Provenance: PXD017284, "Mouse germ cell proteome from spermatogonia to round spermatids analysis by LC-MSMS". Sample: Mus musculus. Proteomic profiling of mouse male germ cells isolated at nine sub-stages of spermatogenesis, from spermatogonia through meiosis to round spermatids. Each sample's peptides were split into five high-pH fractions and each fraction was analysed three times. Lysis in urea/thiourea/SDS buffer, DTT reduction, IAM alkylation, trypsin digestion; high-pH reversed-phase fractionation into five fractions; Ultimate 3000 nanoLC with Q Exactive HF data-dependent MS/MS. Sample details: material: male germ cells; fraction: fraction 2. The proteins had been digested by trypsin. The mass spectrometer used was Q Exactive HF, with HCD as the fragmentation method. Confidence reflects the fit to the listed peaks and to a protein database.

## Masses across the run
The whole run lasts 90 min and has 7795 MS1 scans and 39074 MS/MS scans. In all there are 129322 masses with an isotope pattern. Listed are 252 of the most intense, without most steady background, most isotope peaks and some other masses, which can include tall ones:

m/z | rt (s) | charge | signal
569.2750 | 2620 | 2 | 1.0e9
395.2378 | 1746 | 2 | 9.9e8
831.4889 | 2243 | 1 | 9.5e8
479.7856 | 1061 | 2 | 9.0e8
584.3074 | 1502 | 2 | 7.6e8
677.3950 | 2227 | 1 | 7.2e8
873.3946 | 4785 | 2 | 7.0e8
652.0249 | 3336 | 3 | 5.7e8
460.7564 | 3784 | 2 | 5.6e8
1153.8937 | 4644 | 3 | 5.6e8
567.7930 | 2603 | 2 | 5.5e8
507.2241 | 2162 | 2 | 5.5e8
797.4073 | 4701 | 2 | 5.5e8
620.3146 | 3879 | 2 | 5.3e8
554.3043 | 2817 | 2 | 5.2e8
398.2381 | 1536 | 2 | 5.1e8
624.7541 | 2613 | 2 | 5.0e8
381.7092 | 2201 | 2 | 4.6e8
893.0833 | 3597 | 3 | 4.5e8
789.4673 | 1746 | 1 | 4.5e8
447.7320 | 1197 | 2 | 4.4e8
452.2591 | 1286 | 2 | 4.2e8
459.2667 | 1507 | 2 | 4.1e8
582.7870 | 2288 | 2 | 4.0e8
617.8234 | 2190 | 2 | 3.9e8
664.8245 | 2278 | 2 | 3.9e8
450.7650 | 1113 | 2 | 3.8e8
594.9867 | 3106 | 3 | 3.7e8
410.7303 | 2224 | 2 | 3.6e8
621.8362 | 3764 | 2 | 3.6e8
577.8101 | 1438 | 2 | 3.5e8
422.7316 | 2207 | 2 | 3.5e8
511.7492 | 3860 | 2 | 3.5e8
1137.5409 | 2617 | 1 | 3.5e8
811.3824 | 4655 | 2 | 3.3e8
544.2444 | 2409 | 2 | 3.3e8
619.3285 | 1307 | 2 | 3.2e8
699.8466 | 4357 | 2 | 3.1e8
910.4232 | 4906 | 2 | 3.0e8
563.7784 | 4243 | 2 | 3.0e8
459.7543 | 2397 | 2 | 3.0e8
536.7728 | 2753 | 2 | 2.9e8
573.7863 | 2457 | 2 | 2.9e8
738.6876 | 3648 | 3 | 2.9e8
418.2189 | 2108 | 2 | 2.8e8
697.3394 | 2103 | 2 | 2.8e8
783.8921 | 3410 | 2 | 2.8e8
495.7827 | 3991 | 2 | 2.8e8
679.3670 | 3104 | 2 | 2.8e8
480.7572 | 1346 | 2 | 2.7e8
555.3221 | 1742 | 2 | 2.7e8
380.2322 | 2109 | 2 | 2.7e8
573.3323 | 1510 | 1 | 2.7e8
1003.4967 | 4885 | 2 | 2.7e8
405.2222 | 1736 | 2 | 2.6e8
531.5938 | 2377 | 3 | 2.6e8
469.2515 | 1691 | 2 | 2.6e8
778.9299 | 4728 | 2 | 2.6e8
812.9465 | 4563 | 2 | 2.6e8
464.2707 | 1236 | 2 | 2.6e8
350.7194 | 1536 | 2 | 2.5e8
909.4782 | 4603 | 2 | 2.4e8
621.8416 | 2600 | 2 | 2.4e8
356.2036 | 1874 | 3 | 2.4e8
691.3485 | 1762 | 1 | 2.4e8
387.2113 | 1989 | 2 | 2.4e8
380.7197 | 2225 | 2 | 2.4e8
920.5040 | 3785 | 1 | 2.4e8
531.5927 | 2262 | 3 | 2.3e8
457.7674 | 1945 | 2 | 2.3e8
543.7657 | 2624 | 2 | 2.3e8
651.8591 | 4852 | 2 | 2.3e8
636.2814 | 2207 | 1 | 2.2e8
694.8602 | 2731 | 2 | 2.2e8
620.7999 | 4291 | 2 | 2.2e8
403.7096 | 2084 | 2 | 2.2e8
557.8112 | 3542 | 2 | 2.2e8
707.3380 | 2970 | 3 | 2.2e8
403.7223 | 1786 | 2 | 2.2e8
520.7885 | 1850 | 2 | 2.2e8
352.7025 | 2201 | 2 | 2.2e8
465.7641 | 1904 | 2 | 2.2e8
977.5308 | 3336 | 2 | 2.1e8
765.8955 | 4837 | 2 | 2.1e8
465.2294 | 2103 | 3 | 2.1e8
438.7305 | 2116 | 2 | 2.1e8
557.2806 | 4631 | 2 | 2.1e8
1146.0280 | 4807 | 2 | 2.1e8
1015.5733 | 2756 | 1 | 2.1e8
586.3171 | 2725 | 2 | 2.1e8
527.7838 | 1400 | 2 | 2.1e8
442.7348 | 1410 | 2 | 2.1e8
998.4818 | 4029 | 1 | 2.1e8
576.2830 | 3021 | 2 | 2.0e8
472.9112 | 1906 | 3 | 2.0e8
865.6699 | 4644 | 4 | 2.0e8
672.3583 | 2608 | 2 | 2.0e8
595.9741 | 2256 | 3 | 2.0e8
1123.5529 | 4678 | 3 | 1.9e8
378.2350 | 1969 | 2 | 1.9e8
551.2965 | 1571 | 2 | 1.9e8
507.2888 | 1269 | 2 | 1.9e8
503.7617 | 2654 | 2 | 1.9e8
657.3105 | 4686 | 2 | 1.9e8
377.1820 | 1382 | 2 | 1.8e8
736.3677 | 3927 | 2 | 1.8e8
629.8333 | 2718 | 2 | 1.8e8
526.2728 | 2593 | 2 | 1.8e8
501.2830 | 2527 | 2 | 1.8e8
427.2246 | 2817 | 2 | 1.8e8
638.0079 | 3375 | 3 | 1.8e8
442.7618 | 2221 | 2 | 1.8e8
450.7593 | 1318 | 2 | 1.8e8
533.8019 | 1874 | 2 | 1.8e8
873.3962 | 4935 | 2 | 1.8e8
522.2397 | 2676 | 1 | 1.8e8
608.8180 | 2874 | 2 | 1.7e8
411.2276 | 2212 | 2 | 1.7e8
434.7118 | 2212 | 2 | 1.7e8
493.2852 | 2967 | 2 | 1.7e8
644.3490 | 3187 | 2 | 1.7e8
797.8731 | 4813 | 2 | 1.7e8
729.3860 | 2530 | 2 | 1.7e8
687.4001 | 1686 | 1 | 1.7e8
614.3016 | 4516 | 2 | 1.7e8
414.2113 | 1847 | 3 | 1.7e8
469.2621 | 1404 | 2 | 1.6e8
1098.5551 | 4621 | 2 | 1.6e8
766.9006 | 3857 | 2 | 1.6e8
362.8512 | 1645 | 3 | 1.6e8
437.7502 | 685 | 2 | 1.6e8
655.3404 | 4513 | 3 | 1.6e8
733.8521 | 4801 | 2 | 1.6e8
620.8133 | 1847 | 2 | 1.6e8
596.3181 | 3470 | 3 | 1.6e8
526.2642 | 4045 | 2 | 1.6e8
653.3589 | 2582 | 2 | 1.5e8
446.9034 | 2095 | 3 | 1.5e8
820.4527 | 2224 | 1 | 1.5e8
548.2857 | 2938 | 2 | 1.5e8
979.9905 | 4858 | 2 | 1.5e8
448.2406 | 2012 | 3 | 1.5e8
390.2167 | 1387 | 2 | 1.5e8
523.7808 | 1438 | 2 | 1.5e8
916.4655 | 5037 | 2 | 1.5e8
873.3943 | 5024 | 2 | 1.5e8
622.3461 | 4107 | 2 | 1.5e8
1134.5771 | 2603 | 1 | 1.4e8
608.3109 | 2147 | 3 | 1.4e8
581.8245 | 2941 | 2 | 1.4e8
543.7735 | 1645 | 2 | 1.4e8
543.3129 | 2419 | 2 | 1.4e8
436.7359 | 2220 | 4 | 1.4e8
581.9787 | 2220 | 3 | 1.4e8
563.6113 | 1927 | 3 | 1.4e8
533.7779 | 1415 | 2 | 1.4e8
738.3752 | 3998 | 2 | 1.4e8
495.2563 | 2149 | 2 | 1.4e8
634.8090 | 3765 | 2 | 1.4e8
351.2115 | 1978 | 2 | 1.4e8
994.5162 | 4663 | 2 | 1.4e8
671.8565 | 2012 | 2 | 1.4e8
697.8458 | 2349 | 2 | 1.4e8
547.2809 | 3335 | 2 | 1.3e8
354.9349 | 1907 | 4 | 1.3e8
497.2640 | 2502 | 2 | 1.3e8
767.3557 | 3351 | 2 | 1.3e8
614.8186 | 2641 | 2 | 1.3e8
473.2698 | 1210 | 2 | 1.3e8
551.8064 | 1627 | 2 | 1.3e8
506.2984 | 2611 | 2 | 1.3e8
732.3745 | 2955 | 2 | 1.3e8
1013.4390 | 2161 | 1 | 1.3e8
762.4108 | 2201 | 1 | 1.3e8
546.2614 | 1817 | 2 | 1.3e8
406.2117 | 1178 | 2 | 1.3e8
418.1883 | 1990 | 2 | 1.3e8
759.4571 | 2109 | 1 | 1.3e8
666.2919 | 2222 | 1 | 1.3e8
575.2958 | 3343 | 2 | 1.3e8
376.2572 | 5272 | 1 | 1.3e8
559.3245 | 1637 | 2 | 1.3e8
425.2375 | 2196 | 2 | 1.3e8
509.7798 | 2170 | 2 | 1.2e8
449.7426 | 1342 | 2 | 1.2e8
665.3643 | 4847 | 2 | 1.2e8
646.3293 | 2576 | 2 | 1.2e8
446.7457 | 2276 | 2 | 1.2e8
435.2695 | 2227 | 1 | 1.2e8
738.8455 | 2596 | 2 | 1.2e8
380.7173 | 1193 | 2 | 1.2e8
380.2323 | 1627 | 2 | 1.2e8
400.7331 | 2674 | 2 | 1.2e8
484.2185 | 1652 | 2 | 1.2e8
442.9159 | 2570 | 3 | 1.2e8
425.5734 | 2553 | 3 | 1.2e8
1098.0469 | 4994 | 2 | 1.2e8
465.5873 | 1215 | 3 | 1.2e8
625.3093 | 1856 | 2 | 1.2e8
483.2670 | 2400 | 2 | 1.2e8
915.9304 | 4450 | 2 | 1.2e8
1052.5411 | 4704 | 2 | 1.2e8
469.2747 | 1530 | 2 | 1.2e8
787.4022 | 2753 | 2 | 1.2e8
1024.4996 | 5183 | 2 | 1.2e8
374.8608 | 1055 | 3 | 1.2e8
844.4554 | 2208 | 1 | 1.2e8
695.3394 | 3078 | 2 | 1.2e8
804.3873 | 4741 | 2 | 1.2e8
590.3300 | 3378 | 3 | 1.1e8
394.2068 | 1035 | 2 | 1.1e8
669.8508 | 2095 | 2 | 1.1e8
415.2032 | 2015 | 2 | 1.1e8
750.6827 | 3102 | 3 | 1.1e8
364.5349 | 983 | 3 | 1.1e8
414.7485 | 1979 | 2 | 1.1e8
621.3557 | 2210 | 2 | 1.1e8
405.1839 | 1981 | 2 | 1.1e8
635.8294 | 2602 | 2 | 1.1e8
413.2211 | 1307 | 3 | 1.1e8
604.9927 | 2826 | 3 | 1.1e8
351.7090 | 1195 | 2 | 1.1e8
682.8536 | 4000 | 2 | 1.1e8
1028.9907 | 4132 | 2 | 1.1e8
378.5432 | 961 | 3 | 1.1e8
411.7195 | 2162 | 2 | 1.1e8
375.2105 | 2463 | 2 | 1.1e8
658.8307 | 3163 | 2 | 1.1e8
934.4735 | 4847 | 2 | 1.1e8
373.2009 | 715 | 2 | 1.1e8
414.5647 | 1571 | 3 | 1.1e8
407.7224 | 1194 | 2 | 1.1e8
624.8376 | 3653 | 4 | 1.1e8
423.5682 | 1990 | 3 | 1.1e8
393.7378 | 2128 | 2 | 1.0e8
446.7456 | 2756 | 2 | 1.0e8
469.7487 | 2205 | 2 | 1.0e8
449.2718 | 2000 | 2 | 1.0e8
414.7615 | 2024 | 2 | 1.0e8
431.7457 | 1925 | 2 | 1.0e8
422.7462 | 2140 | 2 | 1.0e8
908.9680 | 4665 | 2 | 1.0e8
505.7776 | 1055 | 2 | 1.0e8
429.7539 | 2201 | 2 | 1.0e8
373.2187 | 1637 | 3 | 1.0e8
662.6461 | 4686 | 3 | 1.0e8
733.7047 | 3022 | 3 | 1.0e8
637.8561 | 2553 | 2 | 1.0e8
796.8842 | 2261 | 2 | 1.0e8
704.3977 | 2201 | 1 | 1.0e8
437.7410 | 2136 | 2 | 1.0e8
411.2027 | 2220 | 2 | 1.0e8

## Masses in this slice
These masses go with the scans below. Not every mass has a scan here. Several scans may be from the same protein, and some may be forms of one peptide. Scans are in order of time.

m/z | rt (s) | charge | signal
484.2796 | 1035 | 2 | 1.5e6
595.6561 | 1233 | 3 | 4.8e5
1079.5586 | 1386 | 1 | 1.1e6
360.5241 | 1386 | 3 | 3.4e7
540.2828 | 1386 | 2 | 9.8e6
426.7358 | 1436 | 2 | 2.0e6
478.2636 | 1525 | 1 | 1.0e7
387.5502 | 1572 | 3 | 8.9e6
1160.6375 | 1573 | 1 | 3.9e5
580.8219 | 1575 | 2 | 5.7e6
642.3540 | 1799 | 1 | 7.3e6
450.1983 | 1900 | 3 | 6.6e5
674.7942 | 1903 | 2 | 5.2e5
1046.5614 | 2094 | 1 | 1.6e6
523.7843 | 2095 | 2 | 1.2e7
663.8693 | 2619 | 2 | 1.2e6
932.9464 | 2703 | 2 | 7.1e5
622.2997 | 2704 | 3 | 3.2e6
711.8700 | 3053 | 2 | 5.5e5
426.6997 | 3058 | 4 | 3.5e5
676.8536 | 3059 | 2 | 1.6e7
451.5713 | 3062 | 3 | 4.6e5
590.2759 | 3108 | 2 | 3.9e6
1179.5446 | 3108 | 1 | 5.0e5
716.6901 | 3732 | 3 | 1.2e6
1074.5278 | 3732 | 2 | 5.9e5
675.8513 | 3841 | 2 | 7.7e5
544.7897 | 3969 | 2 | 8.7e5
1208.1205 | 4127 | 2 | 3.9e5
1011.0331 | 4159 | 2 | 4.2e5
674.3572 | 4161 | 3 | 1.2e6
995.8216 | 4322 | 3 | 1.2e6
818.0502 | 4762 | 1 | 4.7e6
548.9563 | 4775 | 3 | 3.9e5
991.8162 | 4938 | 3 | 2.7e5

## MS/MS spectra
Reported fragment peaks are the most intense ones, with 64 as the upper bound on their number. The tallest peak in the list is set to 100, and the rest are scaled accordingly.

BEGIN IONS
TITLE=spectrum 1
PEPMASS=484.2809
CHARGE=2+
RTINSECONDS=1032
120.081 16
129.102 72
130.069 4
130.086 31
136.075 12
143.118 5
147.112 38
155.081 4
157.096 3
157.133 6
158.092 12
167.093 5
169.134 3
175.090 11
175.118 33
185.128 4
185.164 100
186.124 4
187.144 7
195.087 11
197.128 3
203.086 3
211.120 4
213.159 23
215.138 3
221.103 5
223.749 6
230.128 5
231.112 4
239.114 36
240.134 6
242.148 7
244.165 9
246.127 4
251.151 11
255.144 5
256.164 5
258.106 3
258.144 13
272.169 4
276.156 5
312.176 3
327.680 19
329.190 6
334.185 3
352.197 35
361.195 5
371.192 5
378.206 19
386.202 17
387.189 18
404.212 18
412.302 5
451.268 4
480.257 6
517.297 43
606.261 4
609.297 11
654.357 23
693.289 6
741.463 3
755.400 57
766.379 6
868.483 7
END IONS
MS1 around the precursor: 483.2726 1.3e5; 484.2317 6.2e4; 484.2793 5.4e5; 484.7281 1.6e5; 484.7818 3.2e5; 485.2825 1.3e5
Rank 1: VITHLQEK - very strong
Annotation: 147.112 [y1] | 276.156 [y2] | 404.212 [y3] | 517.297 [y4] | 654.357 [y5] | 327.680 [y5^2] | 755.400 [y6] | 378.206 [y6^2] | 868.483 [y7] | 213.159 [b2] | 451.268 [b4] | 129.102 [y1-H2O] | 130.086 [y1-NH3] | 258.144 [y2-H2O] | 386.202 [y3-H2O] | 387.189 [y3-NH3] | 185.164 [a2] | 187.144 [internal IT-CO] | 197.128 [internal IT-H2O] | 211.120 [internal TH-CO] | 215.138 [internal IT] | 221.103 [internal TH-H2O] | 239.114 [internal TH] | 242.148 [internal LQ] | 251.151 [internal HL] | 258.106 [internal QE] | 334.185 [internal ITH-H2O] | 352.197 [internal ITH] | 371.192 [internal LQE] | 480.257 [internal THLQ]

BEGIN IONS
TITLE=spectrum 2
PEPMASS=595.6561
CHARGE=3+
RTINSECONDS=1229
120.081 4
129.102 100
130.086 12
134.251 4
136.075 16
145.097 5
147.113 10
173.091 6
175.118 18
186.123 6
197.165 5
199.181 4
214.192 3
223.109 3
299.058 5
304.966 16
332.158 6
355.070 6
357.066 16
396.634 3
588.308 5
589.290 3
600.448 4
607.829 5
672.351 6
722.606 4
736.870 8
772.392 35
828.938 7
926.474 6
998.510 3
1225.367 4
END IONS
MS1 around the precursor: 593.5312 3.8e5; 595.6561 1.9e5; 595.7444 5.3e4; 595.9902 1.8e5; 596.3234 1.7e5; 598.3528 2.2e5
Rank 1: KIAEETAVAQRPGGTTR - strong
Annotation: 175.118 [y1] | 588.308 [y6] | 607.829 [y12^2] | 736.870 [y14^2] | 772.392 [y15^2] | 828.938 [y16^2] | 672.351 [b6] | 926.474 [y9-NH3] | 214.192 [a2]

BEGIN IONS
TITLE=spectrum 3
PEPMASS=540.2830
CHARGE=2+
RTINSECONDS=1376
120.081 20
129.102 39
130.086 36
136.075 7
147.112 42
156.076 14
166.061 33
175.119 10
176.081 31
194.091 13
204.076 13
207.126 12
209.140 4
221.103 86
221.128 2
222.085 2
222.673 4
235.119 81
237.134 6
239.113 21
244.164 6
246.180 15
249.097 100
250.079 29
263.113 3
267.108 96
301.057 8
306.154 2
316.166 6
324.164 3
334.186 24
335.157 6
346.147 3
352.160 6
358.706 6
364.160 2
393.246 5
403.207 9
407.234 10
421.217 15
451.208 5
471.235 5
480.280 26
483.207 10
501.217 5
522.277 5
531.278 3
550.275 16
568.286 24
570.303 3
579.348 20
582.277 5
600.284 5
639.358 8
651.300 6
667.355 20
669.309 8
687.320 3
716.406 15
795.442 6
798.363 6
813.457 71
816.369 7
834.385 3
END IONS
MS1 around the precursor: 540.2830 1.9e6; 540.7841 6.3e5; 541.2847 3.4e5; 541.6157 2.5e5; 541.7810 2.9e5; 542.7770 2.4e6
Rank 1: EHPHVSFVK - very strong
Annotation: 147.112 [y1] | 246.180 [y2] | 393.246 [y3] | 480.280 [y4] | 579.348 [y5] | 716.406 [y6] | 358.706 [y6^2] | 813.457 [y7] | 407.234 [y7^2] | 267.108 [b2] | 364.160 [b3] | 501.217 [b4] | 600.284 [b5] | 687.320 [b6] | 834.385 [b7] | 129.102 [y1-H2O] | 130.086 [y1-NH3] | 795.442 [y7-H2O] | 249.097 [b2-H2O] | 346.147 [b3-H2O] | 483.207 [b4-H2O] | 582.277 [b5-H2O] | 669.309 [b6-H2O] | 335.157 [b6-H2O^2] | 816.369 [b7-H2O] | 239.113 [a2] | 531.278 [parent-H2O^2] | 209.140 [internal HV-CO] | 235.119 [internal HP] | 237.134 [internal HV] | 306.154 [internal HVS-H2O] | 324.164 [internal HVS] | 334.186 [internal PHV] | 421.217 [internal PHVS] | 471.235 [internal HVSF] | 568.286 [internal PHVSF] | 667.355 [internal PHVSFV] | 120.081 [imm. F]

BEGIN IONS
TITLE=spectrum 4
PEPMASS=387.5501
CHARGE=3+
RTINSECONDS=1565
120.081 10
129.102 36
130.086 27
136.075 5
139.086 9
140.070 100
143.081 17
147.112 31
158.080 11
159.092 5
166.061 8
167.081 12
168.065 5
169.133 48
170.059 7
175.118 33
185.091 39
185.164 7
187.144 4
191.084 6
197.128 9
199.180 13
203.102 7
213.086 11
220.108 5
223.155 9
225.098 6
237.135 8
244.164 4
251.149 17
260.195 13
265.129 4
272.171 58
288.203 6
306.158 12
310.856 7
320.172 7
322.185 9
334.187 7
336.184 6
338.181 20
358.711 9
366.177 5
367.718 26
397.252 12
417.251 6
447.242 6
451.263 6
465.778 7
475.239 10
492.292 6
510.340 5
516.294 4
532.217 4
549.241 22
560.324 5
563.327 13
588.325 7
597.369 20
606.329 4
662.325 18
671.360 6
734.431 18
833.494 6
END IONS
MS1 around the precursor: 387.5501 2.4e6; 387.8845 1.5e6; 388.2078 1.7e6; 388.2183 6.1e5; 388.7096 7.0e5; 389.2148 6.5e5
Rank 1: ETPVHSLHLK - very strong
Annotation: 147.112 [y1] | 260.195 [y2] | 397.252 [y3] | 510.340 [y4] | 597.369 [y5] | 734.431 [y6] | 367.718 [y6^2] | 833.494 [y7] | 417.251 [y7^2] | 465.778 [y8^2] | 310.856 [y8^3] | 516.294 [y9^2] | 129.102 [y1-H2O] | 130.086 [y1-NH3] | 358.711 [y6-H2O^2] | 213.086 [b2-H2O] | 203.102 [a2] | 320.172 [internal HSL-H2O] | 334.187 [internal PVH] | 338.181 [internal HSL] | 451.263 [internal SLHL] | 475.239 [internal HSLH] | 671.360 [internal PVHSLH]

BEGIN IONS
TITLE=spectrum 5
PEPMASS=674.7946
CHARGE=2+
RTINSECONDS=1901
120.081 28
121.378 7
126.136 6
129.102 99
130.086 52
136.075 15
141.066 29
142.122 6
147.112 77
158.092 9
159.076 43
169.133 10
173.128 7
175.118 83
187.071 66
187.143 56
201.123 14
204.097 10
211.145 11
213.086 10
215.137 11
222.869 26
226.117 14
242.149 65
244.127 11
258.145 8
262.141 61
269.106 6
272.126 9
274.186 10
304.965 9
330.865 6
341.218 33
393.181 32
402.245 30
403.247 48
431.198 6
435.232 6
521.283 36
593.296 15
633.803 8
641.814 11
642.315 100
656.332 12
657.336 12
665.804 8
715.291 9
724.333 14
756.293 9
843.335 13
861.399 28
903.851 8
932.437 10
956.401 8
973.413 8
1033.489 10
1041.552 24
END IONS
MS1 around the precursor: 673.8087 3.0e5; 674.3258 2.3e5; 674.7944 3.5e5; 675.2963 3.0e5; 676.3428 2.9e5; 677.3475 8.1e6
Rank 1: GEETAHMSLMDK - very strong
Annotation: 147.112 [y1] | 262.141 [y2] | 393.181 [y3] | 593.296 [y5] | 724.333 [y6] | 861.399 [y7] | 431.198 [y7^2] | 932.437 [y8] | 1033.489 [y9] | 187.071 [b2] | 756.293 [b7] | 843.335 [b8] | 956.401 [b9] | 129.102 [y1-H2O] | 130.086 [y1-NH3] | 244.127 [y2-H2O] | 159.076 [a2] | 665.804 [parent-H2O^2]

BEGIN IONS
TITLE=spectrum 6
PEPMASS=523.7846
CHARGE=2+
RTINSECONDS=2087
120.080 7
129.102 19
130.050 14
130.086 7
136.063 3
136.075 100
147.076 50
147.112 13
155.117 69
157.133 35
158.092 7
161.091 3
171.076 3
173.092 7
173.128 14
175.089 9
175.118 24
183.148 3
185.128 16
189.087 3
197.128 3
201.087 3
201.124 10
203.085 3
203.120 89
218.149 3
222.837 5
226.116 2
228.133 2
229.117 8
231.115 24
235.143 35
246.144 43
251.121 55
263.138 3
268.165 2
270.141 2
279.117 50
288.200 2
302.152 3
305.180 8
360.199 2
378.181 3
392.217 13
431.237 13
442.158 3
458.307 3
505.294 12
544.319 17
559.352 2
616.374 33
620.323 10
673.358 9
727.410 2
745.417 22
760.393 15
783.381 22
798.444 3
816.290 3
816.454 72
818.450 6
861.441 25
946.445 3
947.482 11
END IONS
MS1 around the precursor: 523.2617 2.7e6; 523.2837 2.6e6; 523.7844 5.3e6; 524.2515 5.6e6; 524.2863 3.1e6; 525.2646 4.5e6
Rank 1: VMAEGTAVLR - very strong
Annotation: 175.118 [y1] | 288.200 [y2] | 458.307 [y4] | 559.352 [y5] | 616.374 [y6] | 745.417 [y7] | 816.454 [y8] | 231.115 [b2] | 302.152 [b3] | 158.092 [y1-NH3] | 727.410 [y7-H2O] | 798.444 [y8-H2O] | 203.120 [a2]

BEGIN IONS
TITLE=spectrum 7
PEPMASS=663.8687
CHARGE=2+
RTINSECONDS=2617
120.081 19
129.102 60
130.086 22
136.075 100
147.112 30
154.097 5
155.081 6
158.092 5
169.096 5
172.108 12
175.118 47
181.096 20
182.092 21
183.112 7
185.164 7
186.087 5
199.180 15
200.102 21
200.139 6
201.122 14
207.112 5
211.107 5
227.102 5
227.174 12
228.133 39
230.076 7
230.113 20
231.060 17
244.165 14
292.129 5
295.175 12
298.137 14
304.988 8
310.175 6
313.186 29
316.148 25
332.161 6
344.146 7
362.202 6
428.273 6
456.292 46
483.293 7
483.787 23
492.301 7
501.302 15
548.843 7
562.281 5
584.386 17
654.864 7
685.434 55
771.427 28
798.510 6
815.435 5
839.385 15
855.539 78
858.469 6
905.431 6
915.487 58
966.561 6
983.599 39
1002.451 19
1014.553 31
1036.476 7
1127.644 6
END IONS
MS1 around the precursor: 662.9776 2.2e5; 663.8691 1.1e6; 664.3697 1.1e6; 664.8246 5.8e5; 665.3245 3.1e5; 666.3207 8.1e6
Rank 1: QALVGSPATVVER - very strong
Annotation: 175.118 [y1] | 771.427 [y7] | 858.469 [y8] | 915.487 [y9] | 1014.553 [y10] | 1127.644 [y11] | 200.102 [b2] | 313.186 [b3] | 158.092 [y1-NH3] | 182.092 [b2-H2O] | 295.175 [b3-H2O] | 172.108 [a2] | 654.864 [parent-H2O^2]

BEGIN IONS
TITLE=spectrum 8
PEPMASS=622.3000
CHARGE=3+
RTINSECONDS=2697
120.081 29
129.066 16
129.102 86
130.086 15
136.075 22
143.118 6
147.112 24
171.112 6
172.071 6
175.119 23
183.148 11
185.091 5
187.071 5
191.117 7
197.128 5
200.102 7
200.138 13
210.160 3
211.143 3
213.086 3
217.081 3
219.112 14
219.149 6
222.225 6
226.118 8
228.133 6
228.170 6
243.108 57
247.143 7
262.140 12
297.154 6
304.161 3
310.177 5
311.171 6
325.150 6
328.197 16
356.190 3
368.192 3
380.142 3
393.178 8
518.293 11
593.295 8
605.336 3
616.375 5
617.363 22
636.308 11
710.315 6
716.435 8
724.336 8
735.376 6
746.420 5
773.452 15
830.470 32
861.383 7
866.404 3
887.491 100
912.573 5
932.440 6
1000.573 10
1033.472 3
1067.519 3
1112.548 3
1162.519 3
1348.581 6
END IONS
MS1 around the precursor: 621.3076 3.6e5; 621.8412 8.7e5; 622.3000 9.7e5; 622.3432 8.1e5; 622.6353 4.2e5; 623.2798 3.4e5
Against scan 5, this peptide measures about 516.30 Da heavier. The peaks in common include that scan's y1, y2, y3, y5, y6, y7, y8 and y9.
Rank 1: KVFAAGEETAHMSLMDK - very strong
Annotation: 147.112 [y1] | 262.140 [y2] | 393.178 [y3] | 593.295 [y5] | 297.154 [y5^2] | 724.336 [y6] | 861.383 [y7] | 932.440 [y8] | 1033.472 [y9] | 1162.519 [y10] | 1348.581 [y12] | 710.315 [y13^2] | 228.170 [b2] | 129.102 [y1-H2O] | 130.086 [y1-NH3] | 210.160 [b2-H2O] | 211.143 [b2-NH3] | 120.081 [imm. F]
Probably co-isolated: AGNLGGGVVTIER (2+), giving 129.066 [b2] | 175.119 [y1] | 243.108 [b3] | 304.161 [y2] | 356.190 [b4] | 518.293 [y4] | 617.363 [y5] | 773.452 [y7] | 830.470 [y8] | 887.491 [y9] | 1000.573 [y10]

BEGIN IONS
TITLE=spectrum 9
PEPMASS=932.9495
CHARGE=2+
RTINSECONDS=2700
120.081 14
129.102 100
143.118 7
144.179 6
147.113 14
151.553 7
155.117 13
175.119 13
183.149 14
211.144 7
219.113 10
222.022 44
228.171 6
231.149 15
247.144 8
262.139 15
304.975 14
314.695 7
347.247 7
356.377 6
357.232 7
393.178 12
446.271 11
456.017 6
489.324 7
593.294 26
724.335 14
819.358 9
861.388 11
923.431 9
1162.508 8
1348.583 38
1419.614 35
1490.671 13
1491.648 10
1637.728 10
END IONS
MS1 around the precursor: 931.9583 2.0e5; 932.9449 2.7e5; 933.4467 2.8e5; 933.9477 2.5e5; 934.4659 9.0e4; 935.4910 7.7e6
Same neutral mass as scan 8, in a different charge state and at about the same time. The peaks in common include that scan's y1, y2, y3, y5, y6, y7, y10 and y12.
Rank 1: KVFAAGEETAHMSLMDK - very strong
Annotation: 147.113 [y1] | 262.139 [y2] | 393.178 [y3] | 593.294 [y5] | 724.335 [y6] | 861.388 [y7] | 1162.508 [y10] | 1348.583 [y12] | 1419.614 [y13] | 1490.671 [y14] | 1637.728 [y15] | 819.358 [y15^2] | 228.171 [b2] | 446.271 [b4] | 129.102 [y1-H2O] | 211.144 [b2-NH3] | 357.232 [b3-H2O] | 347.247 [a3] | 219.113 [internal FA] | 247.144 [internal VF] | 120.081 [imm. F]

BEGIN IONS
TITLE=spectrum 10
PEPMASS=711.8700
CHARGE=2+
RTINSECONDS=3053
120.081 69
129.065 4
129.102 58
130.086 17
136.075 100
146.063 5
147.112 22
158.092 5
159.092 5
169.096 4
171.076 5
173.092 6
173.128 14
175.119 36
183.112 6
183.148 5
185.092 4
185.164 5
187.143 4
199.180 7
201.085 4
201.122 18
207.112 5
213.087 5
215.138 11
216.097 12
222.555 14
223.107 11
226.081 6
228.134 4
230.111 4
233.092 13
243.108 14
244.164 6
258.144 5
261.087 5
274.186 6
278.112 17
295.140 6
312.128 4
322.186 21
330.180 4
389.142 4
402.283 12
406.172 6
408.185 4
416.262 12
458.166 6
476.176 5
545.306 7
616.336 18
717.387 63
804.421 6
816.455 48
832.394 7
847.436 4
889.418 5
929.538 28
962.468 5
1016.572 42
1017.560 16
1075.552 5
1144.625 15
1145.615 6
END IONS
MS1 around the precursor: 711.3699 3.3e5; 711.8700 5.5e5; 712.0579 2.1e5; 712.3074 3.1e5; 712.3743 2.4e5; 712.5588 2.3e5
Rank 1: YNQSLVTAELQR at M+1 - very strong
Annotation: 175.119 [y1] | 416.262 [y3] | 545.306 [y4] | 616.336 [y5] | 717.387 [y6] | 816.455 [y7] | 929.538 [y8] | 1016.572 [y9] | 1144.625 [y10] | 278.112 [b2] | 406.172 [b3] | 158.092 [y1-NH3] | 261.087 [b2-NH3] | 389.142 [b3-NH3] | 476.176 [b4-NH3] | 173.092 [internal TA] | 173.128 [internal SL-CO] | 183.112 [internal SL-H2O] | 201.085 [internal AE] | 201.122 [internal SL] | 216.097 [internal QS] | 243.108 [internal NQ] | 136.075 [imm. Y]

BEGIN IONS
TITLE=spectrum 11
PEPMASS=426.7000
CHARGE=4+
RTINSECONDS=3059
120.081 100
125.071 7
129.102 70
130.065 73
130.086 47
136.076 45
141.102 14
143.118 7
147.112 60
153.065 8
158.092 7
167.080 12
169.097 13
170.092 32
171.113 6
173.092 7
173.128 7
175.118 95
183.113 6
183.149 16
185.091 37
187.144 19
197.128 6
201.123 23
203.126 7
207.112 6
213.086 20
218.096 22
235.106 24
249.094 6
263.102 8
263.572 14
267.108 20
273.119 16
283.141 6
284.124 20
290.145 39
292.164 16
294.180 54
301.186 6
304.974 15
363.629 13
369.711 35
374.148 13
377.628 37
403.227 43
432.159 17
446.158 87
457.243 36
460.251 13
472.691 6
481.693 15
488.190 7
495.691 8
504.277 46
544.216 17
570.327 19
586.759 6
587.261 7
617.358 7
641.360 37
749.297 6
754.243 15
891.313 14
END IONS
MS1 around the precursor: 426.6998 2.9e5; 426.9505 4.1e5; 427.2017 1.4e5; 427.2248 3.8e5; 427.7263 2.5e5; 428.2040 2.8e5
Rank 1: NMQNVEHVPLTLDR, carrying a calcium ion in place of two protons (+37.947 Da) at an undetermined site - strong
Annotation: 175.118 [y1] | 290.145 [y2] | 403.227 [y3] | 504.277 [y4] | 617.358 [y5] | 374.148 [b3] | 488.190 [b4] | 587.261 [b5] | 754.243 [b6] | 891.313 [b7] | 446.158 [b7^2] | 495.691 [b8^2] | 544.216 [b9^2] | 158.092 [y1-NH3] | 273.119 [y2-NH3] | 218.096 [a2]

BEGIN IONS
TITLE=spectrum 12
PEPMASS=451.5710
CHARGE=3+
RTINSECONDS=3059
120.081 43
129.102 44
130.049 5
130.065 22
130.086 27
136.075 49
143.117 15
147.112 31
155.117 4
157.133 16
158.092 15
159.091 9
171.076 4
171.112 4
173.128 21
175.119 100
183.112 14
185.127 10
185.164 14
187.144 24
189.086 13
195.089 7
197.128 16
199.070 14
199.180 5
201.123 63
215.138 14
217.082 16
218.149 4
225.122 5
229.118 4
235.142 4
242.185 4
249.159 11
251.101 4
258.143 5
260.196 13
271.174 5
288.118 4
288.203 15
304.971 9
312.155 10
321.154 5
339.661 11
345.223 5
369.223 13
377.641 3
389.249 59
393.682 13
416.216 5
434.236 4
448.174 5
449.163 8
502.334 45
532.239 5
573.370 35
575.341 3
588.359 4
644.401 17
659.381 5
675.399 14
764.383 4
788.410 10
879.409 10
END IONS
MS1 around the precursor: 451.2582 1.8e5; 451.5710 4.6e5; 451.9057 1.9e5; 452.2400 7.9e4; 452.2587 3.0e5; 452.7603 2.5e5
Rank 1: ISEYSEAAITIR - very strong
Annotation: 175.119 [y1] | 288.203 [y2] | 389.249 [y3] | 502.334 [y4] | 573.370 [y5] | 644.401 [y6] | 201.123 [b2] | 158.092 [y1-NH3] | 271.174 [y2-NH3] | 183.112 [b2-H2O] | 312.155 [b3-H2O] | 173.128 [a2] | 157.133 [internal AI-CO] | 185.127 [internal AI] | 187.144 [internal IT-CO] | 189.086 [internal SE-CO] | 197.128 [internal IT-H2O] | 199.070 [internal SE-H2O] | 215.138 [internal IT] | 217.082 [internal SE] | 251.101 [internal YS] | 288.118 [internal SEA] | 136.075 [imm. Y]

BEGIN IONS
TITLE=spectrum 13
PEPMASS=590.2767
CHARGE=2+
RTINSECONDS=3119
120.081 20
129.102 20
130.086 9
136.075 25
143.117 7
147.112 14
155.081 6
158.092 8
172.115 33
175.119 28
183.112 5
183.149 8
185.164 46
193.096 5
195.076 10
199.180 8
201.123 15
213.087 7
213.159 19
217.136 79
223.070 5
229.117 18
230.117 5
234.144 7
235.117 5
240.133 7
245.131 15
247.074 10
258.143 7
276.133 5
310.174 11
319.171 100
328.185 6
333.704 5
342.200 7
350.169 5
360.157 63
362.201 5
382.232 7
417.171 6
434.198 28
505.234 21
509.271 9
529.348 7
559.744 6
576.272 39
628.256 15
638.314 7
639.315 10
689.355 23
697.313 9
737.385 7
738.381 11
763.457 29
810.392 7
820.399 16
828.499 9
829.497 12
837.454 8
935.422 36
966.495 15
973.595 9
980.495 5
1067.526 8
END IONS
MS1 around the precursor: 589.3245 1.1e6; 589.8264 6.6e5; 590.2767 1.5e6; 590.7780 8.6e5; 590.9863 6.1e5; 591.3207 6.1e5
Rank 1: MIDMLAAN[+0.9840]SGR - very strong
Annotation: 175.119 [y1] | 319.171 [y3] | 434.198 [y4] | 505.234 [y5] | 576.272 [y6] | 689.355 [y7] | 820.399 [y8] | 935.422 [y9] | 245.131 [b2] | 360.157 [b3] | 158.092 [y1-NH3] | 417.171 [y4-NH3] | 217.136 [a2] | 201.123 [internal ID-CO] | 229.117 [internal ID] | 247.074 [internal DM]

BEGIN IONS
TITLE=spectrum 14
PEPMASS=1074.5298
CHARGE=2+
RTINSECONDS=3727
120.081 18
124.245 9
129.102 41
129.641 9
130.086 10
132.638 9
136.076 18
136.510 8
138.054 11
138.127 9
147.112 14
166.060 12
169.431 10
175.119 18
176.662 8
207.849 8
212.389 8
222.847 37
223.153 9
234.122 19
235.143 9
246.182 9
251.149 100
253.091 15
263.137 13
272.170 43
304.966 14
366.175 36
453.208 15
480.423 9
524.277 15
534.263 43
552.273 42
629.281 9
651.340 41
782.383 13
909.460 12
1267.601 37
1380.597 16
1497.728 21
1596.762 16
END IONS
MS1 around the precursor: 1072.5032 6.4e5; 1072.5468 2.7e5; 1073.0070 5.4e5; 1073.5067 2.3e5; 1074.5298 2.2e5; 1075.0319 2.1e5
Rank 1: LHDSVVMVTQESDNSFLVK - very strong
Annotation: 147.112 [y1] | 246.182 [y2] | 909.460 [y8] | 1267.601 [y11] | 1497.728 [y13] | 251.149 [b2] | 366.175 [b3] | 453.208 [b4] | 552.273 [b5] | 651.340 [b6] | 782.383 [b7] | 129.102 [y1-H2O] | 130.086 [y1-NH3] | 534.263 [b5-H2O] | 223.153 [a2] | 524.277 [a5] | 253.091 [internal HD] | 120.081 [imm. F]

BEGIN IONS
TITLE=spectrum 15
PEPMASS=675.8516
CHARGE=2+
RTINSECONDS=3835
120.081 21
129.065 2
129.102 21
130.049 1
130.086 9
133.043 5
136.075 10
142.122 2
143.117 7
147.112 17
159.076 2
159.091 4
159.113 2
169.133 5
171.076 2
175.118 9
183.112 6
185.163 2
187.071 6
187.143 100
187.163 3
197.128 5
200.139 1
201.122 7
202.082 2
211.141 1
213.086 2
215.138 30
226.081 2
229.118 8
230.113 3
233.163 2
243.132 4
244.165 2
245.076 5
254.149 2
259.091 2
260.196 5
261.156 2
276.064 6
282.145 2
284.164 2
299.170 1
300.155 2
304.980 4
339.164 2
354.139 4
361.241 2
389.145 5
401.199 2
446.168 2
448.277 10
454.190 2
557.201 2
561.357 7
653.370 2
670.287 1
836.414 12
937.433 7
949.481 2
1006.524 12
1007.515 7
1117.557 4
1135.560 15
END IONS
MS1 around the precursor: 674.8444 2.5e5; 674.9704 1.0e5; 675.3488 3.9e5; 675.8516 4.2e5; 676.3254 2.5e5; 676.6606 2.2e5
Rank 1: TLEGLC[+57.0215]DLSTIK at M+1 - very strong
Annotation: 147.112 [y1] | 260.196 [y2] | 361.241 [y3] | 448.277 [y4] | 561.357 [y5] | 836.414 [y7] | 1006.524 [y9] | 1135.560 [y10] | 215.138 [b2] | 401.199 [b4] | 129.102 [y1-H2O] | 130.086 [y1-NH3] | 1117.557 [y10-H2O] | 197.128 [b2-H2O] | 187.143 [a2] | 159.076 [internal EG-CO] | 183.112 [internal LS-H2O] | 187.071 [internal EG] | 201.122 [internal LS] | 229.118 [internal DL] | 243.132 [internal LE] | 276.064 [internal C[+57.0215]D] | 282.145 [internal LEG-H2O] | 300.155 [internal LEG] | 389.145 [internal LC[+57.0215]D] | 446.168 [internal GLC[+57.0215]D] | 133.043 [imm. C(cam)]

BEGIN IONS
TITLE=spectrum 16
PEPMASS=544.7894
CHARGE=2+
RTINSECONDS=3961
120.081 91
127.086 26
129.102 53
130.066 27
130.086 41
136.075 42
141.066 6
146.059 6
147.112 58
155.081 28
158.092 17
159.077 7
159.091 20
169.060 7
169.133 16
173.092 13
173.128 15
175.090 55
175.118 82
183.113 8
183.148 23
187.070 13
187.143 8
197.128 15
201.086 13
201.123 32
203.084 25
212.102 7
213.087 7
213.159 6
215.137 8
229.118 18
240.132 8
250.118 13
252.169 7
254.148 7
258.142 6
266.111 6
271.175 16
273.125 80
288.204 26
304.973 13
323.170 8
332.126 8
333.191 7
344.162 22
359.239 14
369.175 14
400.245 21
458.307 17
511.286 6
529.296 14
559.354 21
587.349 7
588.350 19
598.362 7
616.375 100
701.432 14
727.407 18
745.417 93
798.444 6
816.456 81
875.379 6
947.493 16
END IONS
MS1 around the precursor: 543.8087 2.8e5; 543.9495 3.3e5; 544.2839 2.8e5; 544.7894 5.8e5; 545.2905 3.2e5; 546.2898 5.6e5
Compared with scan 6, the neutral mass is about 42.01 Da heavier. Shared peaks include scan 6's y1, y2, y4, y5, y6, y7 and y8. Shifted by that mass: scan 6's b2 to 273.125, b3 to 344.162.
Rank 1: [+42.0106]-VMAEGTAVLR - very strong
Annotation: 175.118 [y1] | 288.204 [y2] | 458.307 [y4] | 559.354 [y5] | 616.375 [y6] | 745.417 [y7] | 816.456 [y8] | 947.493 [y9] | 273.125 [b2] | 344.162 [b3] | 158.092 [y1-NH3] | 271.175 [y2-NH3] | 598.362 [y6-H2O] | 727.407 [y7-H2O] | 798.444 [y8-H2O] | 141.066 [internal GT-H2O] | 155.081 [internal TA-H2O] | 159.077 [internal GT] | 169.060 [internal EG-H2O] | 173.092 [internal TA] | 175.090 [internal MA-CO] | 187.070 [internal EG] | 201.086 [internal AE] | 203.084 [internal MA] | 213.159 [internal VL] | 332.126 [internal MAE]

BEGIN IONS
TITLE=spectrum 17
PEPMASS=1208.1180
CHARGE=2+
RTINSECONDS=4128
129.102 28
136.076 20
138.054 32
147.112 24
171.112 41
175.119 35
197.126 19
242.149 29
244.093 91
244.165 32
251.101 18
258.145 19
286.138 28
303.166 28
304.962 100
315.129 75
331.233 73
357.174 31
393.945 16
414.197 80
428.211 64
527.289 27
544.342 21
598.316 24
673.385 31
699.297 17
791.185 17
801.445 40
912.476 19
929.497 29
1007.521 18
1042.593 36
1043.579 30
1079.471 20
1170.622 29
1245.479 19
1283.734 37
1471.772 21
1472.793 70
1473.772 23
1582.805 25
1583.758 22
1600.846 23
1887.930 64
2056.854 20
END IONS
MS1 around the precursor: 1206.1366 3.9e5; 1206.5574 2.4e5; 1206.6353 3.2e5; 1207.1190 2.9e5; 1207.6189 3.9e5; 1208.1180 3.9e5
Rank 1: VADQIASEQ[+0.9840]GMLQLQQENVALK at M+1 - weak; alternatively VADQIASEQGMLQLQQENVALK at M+2 - very weak
A deamidated peptide is hard to tell from a heavier isotope of the unmodified one.
Annotation for the first candidate: 147.112 [y1] | 331.233 [y3] | 544.342 [y5] | 673.385 [y6] | 801.445 [y7] | 929.497 [y8] | 1042.593 [y9] | 1283.734 [y11] | 1471.772 [y13] | 1600.846 [y14] | 1887.930 [y17] | 171.112 [b2] | 286.138 [b3] | 414.197 [b4] | 527.289 [b5] | 598.316 [b6] | 129.102 [y1-H2O] | 912.476 [y8-NH3] | 1582.805 [y14-H2O] | 258.145 [a3] | 242.149 [internal QI] | 244.093 [internal DQ] | 315.129 [internal ADQ] | 357.174 [internal DQI] | 428.211 [internal ADQI]

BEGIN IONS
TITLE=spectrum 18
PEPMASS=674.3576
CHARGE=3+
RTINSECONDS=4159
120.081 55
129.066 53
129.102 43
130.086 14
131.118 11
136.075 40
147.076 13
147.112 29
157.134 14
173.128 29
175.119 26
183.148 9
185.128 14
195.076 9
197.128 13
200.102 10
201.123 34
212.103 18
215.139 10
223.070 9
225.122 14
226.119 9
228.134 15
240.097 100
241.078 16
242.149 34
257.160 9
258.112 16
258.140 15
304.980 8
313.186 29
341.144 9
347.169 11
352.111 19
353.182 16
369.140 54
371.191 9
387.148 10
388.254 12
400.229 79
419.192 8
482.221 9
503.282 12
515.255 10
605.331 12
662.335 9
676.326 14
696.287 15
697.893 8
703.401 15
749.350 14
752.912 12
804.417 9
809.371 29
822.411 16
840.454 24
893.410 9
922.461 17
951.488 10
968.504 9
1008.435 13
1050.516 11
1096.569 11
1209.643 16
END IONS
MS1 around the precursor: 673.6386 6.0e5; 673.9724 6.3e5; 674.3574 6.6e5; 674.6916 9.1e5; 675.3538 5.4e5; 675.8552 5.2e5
Rank 1: EQELQAIIQQHSIDLQK - very strong
Annotation: 147.112 [y1] | 388.254 [y3] | 503.282 [y4] | 703.401 [y6] | 840.454 [y7] | 968.504 [y8] | 1096.569 [y9] | 1209.643 [y10] | 605.331 [y10^2] | 258.112 [b2] | 387.148 [b3] | 129.102 [y1-H2O] | 130.086 [y1-NH3] | 257.160 [y2-H2O] | 258.140 [y2-NH3] | 951.488 [y8-NH3] | 752.912 [y13-NH3^2] | 240.097 [b2-H2O] | 241.078 [b2-NH3] | 369.140 [b3-H2O] | 482.221 [b4-H2O] | 313.186 [internal LQA] | 353.182 [internal QEL-H2O] | 371.191 [internal QEL]

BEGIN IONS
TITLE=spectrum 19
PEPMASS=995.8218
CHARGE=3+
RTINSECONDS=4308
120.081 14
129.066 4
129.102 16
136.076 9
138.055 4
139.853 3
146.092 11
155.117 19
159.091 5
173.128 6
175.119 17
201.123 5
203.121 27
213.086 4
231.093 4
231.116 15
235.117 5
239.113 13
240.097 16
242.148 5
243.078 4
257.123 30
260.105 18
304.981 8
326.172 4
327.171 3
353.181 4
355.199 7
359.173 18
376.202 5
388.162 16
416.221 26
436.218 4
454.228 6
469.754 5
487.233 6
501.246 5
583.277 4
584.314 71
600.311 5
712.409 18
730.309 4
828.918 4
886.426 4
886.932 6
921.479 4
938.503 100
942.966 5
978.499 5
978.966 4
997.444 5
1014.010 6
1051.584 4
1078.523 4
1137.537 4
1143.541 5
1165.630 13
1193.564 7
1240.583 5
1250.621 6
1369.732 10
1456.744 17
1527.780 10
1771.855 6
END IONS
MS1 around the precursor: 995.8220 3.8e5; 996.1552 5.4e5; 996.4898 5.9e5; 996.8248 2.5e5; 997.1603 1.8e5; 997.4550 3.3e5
Rank 1: VMQQLTEEAALDEASGFNIPEKPAPGSR - very strong
Annotation: 175.119 [y1] | 416.221 [y4] | 584.314 [y6] | 712.409 [y7] | 938.503 [y9] | 469.754 [y9^2] | 1051.584 [y10] | 1165.630 [y11] | 1369.732 [y13] | 1456.744 [y14] | 1527.780 [y15] | 828.918 [y16^2] | 1771.855 [y17] | 886.426 [y17^2] | 942.966 [y18^2] | 978.499 [y19^2] | 1014.010 [y20^2] | 1078.523 [y21^2] | 1193.564 [y23^2] | 231.116 [b2] | 359.173 [b3] | 487.233 [b4] | 600.311 [b5] | 921.479 [y9-NH3] | 203.121 [a2] | 242.148 [internal QL] | 257.123 [internal QQ] | 260.105 [internal MQ] | 355.199 [internal PEK] | 388.162 [internal MQQ] | 454.228 [internal NIPE] | 501.246 [internal MQQL] | 120.081 [imm. F] | 886.932 [y17^2 isotope]

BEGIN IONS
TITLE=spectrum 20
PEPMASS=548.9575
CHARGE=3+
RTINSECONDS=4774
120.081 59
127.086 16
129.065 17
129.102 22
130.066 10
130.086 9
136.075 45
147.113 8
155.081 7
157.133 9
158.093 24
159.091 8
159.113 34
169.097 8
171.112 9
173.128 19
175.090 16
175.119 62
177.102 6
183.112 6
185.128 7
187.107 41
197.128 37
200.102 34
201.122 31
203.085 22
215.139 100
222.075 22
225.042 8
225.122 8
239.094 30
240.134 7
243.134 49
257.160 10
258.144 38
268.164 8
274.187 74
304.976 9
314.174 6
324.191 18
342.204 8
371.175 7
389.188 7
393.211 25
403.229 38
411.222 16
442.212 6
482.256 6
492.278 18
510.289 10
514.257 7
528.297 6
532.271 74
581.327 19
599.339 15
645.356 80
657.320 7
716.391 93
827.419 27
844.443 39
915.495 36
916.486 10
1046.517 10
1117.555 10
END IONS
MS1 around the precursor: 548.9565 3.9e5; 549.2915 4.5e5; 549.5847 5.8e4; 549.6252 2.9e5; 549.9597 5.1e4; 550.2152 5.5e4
Rank 1: EIVSVAMAQALEEVR - very strong
Annotation: 175.119 [y1] | 274.187 [y2] | 403.229 [y3] | 532.271 [y4] | 645.356 [y5] | 716.391 [y6] | 844.443 [y7] | 915.495 [y8] | 1117.555 [y10] | 243.134 [b2] | 342.204 [b3] | 528.297 [b5] | 599.339 [b6] | 158.093 [y1-NH3] | 257.160 [y2-NH3] | 514.257 [y4-H2O] | 314.174 [y5-H2O^2] | 827.419 [y7-NH3] | 225.122 [b2-H2O] | 324.191 [b3-H2O] | 411.222 [b4-H2O] | 510.289 [b5-H2O] | 581.327 [b6-H2O] | 215.139 [a2] | 157.133 [internal AL-CO] | 159.113 [internal VS-CO] | 169.097 [internal VS-H2O] | 171.112 [internal VA] | 175.090 [internal AM-CO] | 185.128 [internal AL] | 187.107 [internal VS] | 200.102 [internal AQ] | 203.085 [internal AM] | 240.134 [internal SVA-H2O] | 258.144 [internal SVA] | 389.188 [internal SVAM]

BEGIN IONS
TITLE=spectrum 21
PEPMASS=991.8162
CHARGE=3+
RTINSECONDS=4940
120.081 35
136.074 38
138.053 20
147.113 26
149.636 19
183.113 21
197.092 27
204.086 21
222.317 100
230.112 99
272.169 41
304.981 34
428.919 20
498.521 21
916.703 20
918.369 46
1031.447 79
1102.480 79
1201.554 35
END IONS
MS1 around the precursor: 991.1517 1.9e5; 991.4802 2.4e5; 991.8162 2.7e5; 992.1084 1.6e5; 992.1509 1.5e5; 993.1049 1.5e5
Rank 1: TQAQQTQDLLTQLTAEVAIDENC[+57.0215]QPR at M+2 - weak
Annotation: 272.169 [y2] | 918.369 [y7] | 1031.447 [y8] | 1102.480 [y9] | 1201.554 [y10] | 230.112 [b2]

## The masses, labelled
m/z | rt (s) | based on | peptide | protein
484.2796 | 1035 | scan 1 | VITHLQEK | Golga1
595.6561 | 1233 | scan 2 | KIAEETAVAQRPGGTTR | Golga1
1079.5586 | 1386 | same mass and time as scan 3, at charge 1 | EHPHVSFVK | Glrx3
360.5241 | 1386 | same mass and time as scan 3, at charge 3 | EHPHVSFVK | Glrx3
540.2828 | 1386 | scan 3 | EHPHVSFVK | Glrx3
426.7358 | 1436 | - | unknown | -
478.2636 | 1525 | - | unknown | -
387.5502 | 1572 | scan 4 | ETPVHSLHLK | Adissp
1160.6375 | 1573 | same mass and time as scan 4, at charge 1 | ETPVHSLHLK | Adissp
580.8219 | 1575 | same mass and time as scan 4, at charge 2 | ETPVHSLHLK | Adissp
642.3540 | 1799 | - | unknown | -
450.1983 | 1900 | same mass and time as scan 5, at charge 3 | GEETAHMSLMDK | Rfc1
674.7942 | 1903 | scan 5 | GEETAHMSLMDK | Rfc1
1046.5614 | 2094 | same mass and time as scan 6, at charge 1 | VMAEGTAVLR | Mob4
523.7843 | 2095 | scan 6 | VMAEGTAVLR | Mob4
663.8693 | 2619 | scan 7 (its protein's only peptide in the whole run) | QALVGSPATVVER | Nutm1 (rests on one peptide)
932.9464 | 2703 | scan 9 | KVFAAGEETAHMSLMDK | Rfc1
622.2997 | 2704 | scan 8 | KVFAAGEETAHMSLMDK | Rfc1
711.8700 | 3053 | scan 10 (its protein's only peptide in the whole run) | YNQSLVTAELQR at M+1 | Ttll5 (rests on one peptide)
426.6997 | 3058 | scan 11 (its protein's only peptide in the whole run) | NMQNVEHVPLTLDR plus a calcium ion in place of two protons (+37.947 Da), site not determined | Psmb1 (rests on one peptide)
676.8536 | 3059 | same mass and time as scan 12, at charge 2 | ISEYSEAAITIR | Ddx46
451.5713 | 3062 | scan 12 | ISEYSEAAITIR | Ddx46
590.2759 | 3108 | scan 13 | MIDMLAAN[+0.9840]SGR | Ddx46
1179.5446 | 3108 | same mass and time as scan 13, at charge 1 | MIDMLAAN[+0.9840]SGR | Ddx46
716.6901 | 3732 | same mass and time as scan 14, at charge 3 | LHDSVVMVTQESDNSFLVK | Adissp
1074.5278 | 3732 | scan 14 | LHDSVVMVTQESDNSFLVK | Adissp
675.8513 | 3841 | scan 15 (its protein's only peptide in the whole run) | TLEGLC[+57.0215]DLSTIK at M+1 | Pias2 (rests on one peptide)
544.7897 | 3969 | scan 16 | [+42.0106]-VMAEGTAVLR | Mob4
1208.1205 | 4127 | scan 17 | VADQIASEQ[+0.9840]GMLQLQQENVALK at M+1 (uncertain) | Golga1
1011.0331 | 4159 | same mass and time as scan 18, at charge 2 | EQELQAIIQQHSIDLQK | Golga1
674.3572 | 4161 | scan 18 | EQELQAIIQQHSIDLQK | Golga1
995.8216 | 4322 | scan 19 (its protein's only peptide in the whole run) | VMQQLTEEAALDEASGFNIPEKPAPGSR | Zfyve19 (rests on one peptide)
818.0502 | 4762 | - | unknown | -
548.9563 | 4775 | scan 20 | EIVSVAMAQALEEVR | Golga1
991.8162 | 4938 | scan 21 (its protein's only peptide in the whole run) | TQAQQTQDLLTQLTAEVAIDENC[+57.0215]QPR at M+2 (uncertain) | Zfyve19, if the peptide is right (rests on one peptide)

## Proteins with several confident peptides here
- Scans 1, 2, 17, 18 and 20: 5 peptides of Golgin subfamily A member 1 (Golga1, Q9CW79). These scans cover residues 8-24, 265-281, 292-299, 427-448 and 476-490 of its 758 residues.
- Scans 4 and 14: 2 peptides of Adipose-secreted signaling protein (Adissp, Q9D1K7). These scans cover residues 36-54 and 82-91 of its 174 residues.
- Scans 5, 8 and 9: 2 peptides of Replication factor C subunit 1 (Rfc1, P35601). These scans cover residues 838-854 of its 1131 residues.
- Scans 12 and 13: 2 peptides of Probable ATP-dependent RNA helicase DDX46 (Ddx46, Q569Z5). These scans cover residues 506-516 and 959-970 of its 1032 residues.